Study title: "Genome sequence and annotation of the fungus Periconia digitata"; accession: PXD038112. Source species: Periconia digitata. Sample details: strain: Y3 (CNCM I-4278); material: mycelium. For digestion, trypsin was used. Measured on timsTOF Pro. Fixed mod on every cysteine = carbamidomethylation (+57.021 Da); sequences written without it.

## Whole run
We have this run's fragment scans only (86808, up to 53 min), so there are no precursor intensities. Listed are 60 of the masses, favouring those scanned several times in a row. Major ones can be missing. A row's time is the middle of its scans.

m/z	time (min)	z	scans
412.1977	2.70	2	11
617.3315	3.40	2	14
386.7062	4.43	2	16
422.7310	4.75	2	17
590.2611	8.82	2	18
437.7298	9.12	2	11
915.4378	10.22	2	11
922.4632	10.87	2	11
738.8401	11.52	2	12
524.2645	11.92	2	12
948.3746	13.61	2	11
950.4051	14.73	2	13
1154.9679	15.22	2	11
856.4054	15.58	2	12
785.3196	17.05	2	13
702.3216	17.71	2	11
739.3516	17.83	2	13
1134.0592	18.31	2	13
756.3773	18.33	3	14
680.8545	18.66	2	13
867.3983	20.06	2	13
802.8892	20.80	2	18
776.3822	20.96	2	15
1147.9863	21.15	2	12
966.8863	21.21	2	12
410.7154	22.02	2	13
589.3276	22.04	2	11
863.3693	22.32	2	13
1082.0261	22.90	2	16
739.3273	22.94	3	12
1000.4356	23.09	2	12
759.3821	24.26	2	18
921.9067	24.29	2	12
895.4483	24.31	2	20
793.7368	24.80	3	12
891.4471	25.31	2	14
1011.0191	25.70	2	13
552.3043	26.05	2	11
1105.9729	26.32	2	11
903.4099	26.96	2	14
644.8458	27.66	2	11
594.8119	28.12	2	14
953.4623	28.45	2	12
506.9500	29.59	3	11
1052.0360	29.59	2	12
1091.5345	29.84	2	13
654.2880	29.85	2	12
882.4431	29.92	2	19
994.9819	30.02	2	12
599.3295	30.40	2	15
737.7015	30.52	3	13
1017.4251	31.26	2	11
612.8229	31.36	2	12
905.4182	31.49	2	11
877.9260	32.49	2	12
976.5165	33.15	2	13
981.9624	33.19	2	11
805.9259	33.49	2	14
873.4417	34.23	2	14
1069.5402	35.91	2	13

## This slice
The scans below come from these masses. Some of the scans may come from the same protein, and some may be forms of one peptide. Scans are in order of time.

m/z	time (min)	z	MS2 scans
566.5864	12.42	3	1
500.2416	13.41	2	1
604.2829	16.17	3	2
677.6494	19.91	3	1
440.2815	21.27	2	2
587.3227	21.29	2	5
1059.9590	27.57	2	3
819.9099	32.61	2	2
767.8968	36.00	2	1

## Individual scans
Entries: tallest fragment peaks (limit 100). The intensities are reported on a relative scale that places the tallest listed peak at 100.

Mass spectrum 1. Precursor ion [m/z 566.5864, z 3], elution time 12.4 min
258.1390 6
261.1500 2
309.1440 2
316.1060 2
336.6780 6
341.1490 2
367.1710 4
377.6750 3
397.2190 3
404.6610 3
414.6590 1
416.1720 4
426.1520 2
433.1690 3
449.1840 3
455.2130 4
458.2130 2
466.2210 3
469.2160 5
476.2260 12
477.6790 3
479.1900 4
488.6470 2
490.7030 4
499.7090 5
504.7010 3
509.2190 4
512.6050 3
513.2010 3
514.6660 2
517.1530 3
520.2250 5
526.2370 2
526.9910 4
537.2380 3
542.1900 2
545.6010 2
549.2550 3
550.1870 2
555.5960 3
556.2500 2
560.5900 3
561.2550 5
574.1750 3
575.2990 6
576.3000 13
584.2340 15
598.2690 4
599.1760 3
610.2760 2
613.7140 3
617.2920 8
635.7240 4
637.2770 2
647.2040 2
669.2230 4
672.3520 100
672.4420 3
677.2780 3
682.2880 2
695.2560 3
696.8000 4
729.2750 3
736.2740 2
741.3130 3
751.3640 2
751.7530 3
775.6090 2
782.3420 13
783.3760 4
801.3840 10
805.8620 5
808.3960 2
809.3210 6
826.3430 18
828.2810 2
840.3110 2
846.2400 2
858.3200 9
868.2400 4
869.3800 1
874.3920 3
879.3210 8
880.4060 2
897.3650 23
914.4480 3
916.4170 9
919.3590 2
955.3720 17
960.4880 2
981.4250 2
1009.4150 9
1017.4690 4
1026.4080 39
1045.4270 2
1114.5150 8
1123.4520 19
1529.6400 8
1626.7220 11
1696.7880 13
Peak assignments:
476.23,y4
575.30,y5
672.35,y6
336.68,y6^2
801.38,y7
916.42,y8
1017.47,y9
1114.52,y10
1529.64,y13
1626.72,y14
469.22,b4
584.23,b5
341.15,b6^2
782.34,b7
897.37,b8
449.18,b8^2
1026.41,b9
1123.45,b10
258.14,y2-H2O
458.21,y4-H2O
783.38,y7-H2O
549.26,y10-NH3^2
504.70,b9-H2O^2
556.25,a5
560.59,prec-H2O^3
513.20,internal PYHD
Best hit: APYHDPTDEPVAEEK, 0.99

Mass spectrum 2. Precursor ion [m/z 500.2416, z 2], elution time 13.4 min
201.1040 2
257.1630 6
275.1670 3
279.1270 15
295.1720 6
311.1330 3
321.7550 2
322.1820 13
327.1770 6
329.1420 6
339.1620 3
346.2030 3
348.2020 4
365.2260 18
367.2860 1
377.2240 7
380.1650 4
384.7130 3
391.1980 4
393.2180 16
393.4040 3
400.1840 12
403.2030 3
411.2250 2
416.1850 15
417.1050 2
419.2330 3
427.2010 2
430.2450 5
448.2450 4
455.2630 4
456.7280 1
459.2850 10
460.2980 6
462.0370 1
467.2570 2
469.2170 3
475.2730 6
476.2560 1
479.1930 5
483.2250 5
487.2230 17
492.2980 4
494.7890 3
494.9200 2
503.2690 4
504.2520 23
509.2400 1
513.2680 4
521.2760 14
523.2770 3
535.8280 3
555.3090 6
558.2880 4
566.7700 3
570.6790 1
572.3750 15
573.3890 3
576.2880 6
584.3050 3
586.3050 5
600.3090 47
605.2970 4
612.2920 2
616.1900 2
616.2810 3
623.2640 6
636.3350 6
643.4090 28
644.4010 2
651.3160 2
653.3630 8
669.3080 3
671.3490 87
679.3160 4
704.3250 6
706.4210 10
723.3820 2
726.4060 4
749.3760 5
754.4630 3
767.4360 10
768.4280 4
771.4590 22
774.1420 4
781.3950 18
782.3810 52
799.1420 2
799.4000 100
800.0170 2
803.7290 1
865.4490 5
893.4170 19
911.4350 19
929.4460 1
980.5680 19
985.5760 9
Peak assignments:
279.13,y2
416.19,y3
487.22,y4
600.31,y5
671.35,y6
799.40,y7
329.14,b3
400.18,b4
513.27,b5
584.31,b6
469.22,y4-H2O
782.38,y7-NH3
911.44,y8-NH3
311.13,b3-H2O
704.33,b7-NH3
322.18,internal LAH
393.22,internal ALAH
Best hit: AEQALAHPY, 0.98

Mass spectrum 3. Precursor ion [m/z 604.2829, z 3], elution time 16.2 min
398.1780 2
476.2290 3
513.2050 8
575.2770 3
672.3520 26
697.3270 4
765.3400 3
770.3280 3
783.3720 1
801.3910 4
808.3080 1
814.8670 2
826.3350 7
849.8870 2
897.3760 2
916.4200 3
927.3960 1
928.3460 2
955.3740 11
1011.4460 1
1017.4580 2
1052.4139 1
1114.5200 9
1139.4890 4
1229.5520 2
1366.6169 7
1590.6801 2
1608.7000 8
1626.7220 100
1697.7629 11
Against scan 1, this peptide measures about 113.09 Da heavier. Shared peaks include that scan's y4, y6, y7, y8, y9, y10 and y14. Moved by the same mass: scan 1's b5 to 697.33 (b6 here), b9 to 1139.49 (b10 here).
Peak assignments:
476.23,y4
672.35,y6
801.39,y7
916.42,y8
1017.46,y9
1114.52,y10
1229.55,y11
1366.62,y12
765.34,y13^2
1626.72,y14
1697.76,y15
697.33,b6
1139.49,b10
783.37,y7-H2O
1608.70,y14-H2O
398.18,internal PYH
513.21,internal PYHD
Best hit: LAPYHDPTDEPVAEEK, 0.99

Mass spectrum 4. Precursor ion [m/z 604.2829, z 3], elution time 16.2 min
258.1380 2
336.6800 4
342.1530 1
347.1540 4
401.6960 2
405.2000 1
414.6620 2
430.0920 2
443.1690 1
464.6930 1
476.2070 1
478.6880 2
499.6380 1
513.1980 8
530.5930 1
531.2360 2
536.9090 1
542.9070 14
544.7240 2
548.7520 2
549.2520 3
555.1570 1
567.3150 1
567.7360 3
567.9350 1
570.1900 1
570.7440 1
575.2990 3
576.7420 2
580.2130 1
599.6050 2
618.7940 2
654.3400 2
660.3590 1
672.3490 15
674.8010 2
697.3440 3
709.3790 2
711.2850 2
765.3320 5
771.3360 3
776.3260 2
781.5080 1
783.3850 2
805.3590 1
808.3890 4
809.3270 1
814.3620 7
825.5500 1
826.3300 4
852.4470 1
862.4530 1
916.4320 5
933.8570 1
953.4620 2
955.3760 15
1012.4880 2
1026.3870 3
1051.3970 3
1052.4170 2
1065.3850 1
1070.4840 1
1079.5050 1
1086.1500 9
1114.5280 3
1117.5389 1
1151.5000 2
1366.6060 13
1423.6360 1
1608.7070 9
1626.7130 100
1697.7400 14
Same precursor as scan 3 and at about the same time. Recurring here: scan 3's y6, y8, y10, y12, y13^2, y14 and y15.
Peak assignments:
405.20,y3
575.30,y5
672.35,y6
336.68,y6^2
916.43,y8
1114.53,y10
1366.61,y12
765.33,y13^2
1626.71,y14
1697.74,y15
697.34,b6
654.34,y6-H2O
783.39,y7-H2O
548.75,y10-H2O^2
549.25,y10-NH3^2
674.80,y12-H2O^2
1608.71,y14-H2O
805.36,y14-NH3^2
Best hit: LAPYHDPTDEPVAEEK, 0.99

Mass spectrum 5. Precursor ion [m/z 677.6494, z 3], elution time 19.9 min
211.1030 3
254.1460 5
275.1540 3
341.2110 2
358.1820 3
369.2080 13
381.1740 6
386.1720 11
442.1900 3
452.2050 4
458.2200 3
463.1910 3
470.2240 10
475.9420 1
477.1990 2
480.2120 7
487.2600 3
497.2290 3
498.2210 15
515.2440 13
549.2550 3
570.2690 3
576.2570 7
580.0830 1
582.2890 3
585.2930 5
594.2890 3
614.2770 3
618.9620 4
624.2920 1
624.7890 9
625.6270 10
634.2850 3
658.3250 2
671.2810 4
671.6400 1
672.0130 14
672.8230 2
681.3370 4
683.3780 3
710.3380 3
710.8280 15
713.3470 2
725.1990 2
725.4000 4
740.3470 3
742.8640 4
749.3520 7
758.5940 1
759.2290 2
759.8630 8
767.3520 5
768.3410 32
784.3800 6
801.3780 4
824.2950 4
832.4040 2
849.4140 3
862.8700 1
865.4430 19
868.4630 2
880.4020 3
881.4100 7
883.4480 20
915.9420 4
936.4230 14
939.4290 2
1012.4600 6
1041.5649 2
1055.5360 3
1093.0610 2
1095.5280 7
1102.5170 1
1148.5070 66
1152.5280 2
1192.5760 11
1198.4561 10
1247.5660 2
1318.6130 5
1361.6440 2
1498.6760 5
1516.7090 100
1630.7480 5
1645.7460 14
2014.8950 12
Peak assignments:
463.19,y4
671.28,y6
768.34,y7
936.42,y9
1148.51,y11
1247.57,y12
624.29,y12^2
1318.61,y13
710.34,y14^2
1516.71,y15
1645.75,y16
880.40,y17^2
515.24,b5
713.35,b7
784.38,b8
883.45,b9
1095.53,b11
1192.58,b12
254.15,b3-H2O
497.23,b5-H2O
498.22,b5-NH3
594.29,b6-H2O
767.35,b8-NH3
865.44,b9-H2O
381.17,internal PDPA
442.19,internal NEPT
458.22,internal TLNE
Best hit: GTLNEPTAVPDPAPAHGSYH, 0.99

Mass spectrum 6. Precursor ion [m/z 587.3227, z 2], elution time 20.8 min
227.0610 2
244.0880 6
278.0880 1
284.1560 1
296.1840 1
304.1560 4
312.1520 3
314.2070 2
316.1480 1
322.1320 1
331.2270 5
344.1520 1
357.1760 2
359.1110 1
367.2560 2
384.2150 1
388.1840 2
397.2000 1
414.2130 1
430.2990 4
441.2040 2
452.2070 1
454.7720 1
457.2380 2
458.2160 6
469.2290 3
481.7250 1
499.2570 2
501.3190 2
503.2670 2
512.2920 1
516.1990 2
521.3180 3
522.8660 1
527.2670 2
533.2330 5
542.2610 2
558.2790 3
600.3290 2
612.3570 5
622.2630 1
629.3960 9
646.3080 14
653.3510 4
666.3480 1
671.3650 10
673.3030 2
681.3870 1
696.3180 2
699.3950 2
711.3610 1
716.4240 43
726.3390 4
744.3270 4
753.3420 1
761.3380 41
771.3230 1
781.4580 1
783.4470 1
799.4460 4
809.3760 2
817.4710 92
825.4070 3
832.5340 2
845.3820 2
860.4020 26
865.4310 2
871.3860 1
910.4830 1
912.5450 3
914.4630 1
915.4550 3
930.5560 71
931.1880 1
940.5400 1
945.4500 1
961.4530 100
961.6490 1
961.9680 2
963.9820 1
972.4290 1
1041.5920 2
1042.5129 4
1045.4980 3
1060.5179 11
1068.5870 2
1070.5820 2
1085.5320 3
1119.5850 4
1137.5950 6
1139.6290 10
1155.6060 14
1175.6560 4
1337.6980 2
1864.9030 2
Peak assignments:
331.23,y3
430.30,y4
629.40,y6
716.42,y7
817.47,y8
930.56,y9
244.09,b2
357.18,b3
458.22,b4
673.30,b6
914.46,b9
314.21,y3-NH3
612.36,y6-NH3
699.40,y7-NH3
799.45,y8-H2O
912.55,y9-H2O
1041.59,y10-NH3
227.06,b2-NH3
441.20,b4-NH3
726.34,b7-H2O
825.41,b8-H2O
Best hit: DQLTSQAVAIK, 0.99

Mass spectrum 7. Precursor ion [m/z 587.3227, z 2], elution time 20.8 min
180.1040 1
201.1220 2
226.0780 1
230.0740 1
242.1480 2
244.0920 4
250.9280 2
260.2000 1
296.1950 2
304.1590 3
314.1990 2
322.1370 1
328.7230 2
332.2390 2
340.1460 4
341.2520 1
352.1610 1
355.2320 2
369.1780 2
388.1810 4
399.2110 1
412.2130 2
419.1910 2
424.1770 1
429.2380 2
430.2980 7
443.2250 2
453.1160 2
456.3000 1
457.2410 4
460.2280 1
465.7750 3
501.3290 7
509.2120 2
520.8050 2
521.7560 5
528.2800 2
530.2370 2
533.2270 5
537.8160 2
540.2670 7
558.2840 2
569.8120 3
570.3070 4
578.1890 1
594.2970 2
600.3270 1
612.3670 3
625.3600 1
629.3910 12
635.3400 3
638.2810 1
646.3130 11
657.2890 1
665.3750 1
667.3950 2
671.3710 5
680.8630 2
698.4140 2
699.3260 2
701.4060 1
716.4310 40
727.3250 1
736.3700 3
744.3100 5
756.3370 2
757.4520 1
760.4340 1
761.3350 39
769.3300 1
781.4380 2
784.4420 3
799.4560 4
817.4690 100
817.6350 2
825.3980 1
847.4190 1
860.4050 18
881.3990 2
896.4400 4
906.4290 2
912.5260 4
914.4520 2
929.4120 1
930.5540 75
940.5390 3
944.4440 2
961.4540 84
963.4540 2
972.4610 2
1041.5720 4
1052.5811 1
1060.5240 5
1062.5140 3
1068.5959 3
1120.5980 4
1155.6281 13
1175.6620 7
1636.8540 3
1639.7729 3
The same precursor as scan 6 and at about the same time. The peaks in common include scan 6's b2, b9, y4, y6, y7, y8 and y9.
Peak assignments:
260.20,y2
430.30,y4
501.33,y5
629.39,y6
716.43,y7
817.47,y8
930.55,y9
465.78,y9^2
244.09,b2
914.45,b9
314.20,y3-NH3
612.37,y6-NH3
698.41,y7-H2O
799.46,y8-H2O
1041.57,y10-NH3
520.81,y10-H2O^2
226.08,b2-H2O
340.15,b3-NH3
727.33,b7-NH3
825.40,b8-H2O
896.44,b9-H2O
242.15,internal QL
355.23,internal AVAI
388.18,internal TSQA
Best hit: DQLTSQAVAIK, 0.99

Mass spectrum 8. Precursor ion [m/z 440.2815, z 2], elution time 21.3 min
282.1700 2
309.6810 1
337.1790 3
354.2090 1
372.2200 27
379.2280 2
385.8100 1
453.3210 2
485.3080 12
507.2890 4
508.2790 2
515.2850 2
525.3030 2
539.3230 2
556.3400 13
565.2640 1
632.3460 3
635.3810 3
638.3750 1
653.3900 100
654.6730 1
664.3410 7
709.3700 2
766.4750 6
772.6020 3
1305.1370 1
Peak assignments:
372.22,y3
485.31,y4
556.34,y5
653.39,y6
766.48,y7
354.21,y3-H2O
379.23,internal PALP
507.29,internal PALPQ
Best hit: ILPALPQK, 0.99

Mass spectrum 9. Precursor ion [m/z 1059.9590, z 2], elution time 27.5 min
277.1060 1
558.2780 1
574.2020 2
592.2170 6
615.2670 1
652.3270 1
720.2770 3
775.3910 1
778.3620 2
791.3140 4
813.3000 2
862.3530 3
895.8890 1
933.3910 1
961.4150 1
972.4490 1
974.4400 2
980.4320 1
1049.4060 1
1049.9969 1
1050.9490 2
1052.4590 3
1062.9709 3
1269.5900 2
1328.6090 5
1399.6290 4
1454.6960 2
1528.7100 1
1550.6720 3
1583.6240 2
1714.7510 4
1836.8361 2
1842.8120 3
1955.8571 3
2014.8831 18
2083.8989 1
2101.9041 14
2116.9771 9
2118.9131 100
Peak assignments:
592.22,y6
720.28,y7
791.31,y8
862.35,y9
933.39,y10
558.28,b5
972.45,b8
1328.61,b12
1842.81,b17
574.20,y6-H2O
1050.95,prec-H2O^2
2118.91,prec
Best hit: SEILDYHNVDAAAQGEENGS, 0.90

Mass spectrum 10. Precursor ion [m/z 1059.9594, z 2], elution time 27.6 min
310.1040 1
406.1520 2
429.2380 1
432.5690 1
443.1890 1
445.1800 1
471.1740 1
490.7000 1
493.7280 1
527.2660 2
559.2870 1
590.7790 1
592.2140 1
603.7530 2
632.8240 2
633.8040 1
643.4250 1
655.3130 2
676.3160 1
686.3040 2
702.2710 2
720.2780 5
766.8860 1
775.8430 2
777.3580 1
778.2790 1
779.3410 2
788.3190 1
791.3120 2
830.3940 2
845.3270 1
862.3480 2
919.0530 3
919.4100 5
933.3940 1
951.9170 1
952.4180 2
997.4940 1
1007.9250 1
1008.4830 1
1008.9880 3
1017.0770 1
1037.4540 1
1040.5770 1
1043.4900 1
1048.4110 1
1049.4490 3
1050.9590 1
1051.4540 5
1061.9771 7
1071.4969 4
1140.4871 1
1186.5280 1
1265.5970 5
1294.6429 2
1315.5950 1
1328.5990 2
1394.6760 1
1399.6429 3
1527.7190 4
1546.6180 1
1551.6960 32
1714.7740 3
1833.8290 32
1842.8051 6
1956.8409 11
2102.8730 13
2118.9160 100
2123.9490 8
Same precursor as scan 9 and at about the same time. The peaks in common include scan 9's b12, b17, y6, y7, y8, y9 and y10.
Peak assignments:
406.15,y4
592.21,y6
720.28,y7
791.31,y8
862.35,y9
933.39,y10
1048.41,y11
951.92,y18^2
1071.50,b9
1186.53,b10
1328.60,b12
1399.64,b13
1527.72,b14
1842.81,b17
1956.84,b18
702.27,y7-H2O
845.33,y9-NH3
1007.93,y19-NH3^2
1050.96,prec-H2O^2
1051.45,prec-NH3^2
2118.92,prec
952.42,y18^2+i
Best hit: SEILDYHNVDAAAQGEENGS, 0.99

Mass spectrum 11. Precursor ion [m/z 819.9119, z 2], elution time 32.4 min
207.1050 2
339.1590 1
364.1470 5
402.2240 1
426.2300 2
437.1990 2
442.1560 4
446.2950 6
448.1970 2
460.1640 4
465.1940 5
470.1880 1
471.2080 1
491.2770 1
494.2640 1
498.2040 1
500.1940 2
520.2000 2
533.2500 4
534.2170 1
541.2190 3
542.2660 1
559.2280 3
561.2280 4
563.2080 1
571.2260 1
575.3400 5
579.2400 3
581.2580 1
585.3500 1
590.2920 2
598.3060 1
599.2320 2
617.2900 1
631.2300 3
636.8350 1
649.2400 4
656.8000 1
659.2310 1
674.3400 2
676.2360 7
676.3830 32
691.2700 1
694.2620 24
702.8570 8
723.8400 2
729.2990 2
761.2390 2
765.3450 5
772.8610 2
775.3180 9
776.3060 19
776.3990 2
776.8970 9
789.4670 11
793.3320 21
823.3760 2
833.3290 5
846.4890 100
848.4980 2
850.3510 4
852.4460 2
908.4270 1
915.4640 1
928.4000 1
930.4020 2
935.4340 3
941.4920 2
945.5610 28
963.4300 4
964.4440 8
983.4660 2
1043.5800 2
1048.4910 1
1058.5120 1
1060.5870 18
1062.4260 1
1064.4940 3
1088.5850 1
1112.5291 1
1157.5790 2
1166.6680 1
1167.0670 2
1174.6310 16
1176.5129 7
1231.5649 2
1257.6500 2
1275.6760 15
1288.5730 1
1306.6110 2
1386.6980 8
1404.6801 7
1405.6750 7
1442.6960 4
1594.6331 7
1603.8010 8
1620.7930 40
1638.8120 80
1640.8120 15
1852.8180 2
Peak assignments:
446.30,y4
575.34,y5
676.38,y6
789.47,y7
846.49,y8
945.56,y9
1060.59,y10
1174.63,y11
1275.68,y12
702.86,y13^2
776.40,y14^2
364.15,b3
465.19,b4
579.24,b5
694.26,b6
793.33,b7
850.35,b8
963.43,b9
1064.49,b10
1306.61,b12
1405.68,b13
1157.58,y11-NH3
1257.65,y12-H2O
1386.70,y13-H2O
561.23,b5-H2O
775.32,b7-H2O
776.31,b7-NH3
833.33,b8-NH3
1176.51,b11-NH3
437.20,a4
1638.81,prec
460.16,internal ETND
Best hit: SFETNDVGITELVSK, 0.99

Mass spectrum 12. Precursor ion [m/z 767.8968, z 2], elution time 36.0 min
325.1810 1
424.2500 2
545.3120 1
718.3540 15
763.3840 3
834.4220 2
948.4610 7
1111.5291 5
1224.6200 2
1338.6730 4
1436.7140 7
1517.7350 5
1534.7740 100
Peak assignments:
545.31,y4
763.38,y6
834.42,y7
948.46,y8
1111.53,y9
1224.62,y10
1338.67,y11
718.35,y12^2
424.25,b4
1534.77,prec
325.18,internal PNL
Best hit: VPNLYNASMWALR, 0.99

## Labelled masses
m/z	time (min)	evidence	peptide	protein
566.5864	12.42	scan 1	APYHDPTDEPVAEEK	Mitogen-activated protein kinase (A0A9W4UCX6)
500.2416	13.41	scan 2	AEQALAHPY	Mitogen-activated protein kinase (A0A9W4UCX6)
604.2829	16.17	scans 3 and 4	LAPYHDPTDEPVAEEK	Mitogen-activated protein kinase (A0A9W4UCX6)
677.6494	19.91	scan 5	GTLNEPTAVPDPAPAHGSYH	Succinate dehydrogenase [ubiquinone] cytochrome b small subunit (A0A9W4UQP6)
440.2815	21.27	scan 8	ILPALPQK	Succinate dehydrogenase [ubiquinone] cytochrome b small subunit (A0A9W4UQP6)
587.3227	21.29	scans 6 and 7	DQLTSQAVAIK	Mitogen-activated protein kinase (A0A9W4UCX6)
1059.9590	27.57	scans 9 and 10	SEILDYHNVDAAAQGEENGS	Mitogen-activated protein kinase (A0A9W4UCX6)
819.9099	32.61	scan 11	SFETNDVGITELVSK	Succinate dehydrogenase [ubiquinone] cytochrome b small subunit (A0A9W4UQP6)
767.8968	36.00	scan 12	VPNLYNASMWALR	Succinate dehydrogenase [ubiquinone] cytochrome b small subunit (A0A9W4UQP6)

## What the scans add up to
- Scans 1, 2, 3, 4, 6, 7, 9 and 10: 5 peptides of Mitogen-activated protein kinase (PDIGIT_LOCUS7112, A0A9W4UCX6). These scans cover residues 135-145, 386-410 and 431-450 of its 450 residues.
- Scans 5, 8, 11 and 12: 4 peptides of Succinate dehydrogenase [ubiquinone] cytochrome b small subunit (PDIGIT_LOCUS12867, A0A9W4UQP6). These scans cover residues 134-141, 144-163, 220-232 and 244-258 of its 262 residues.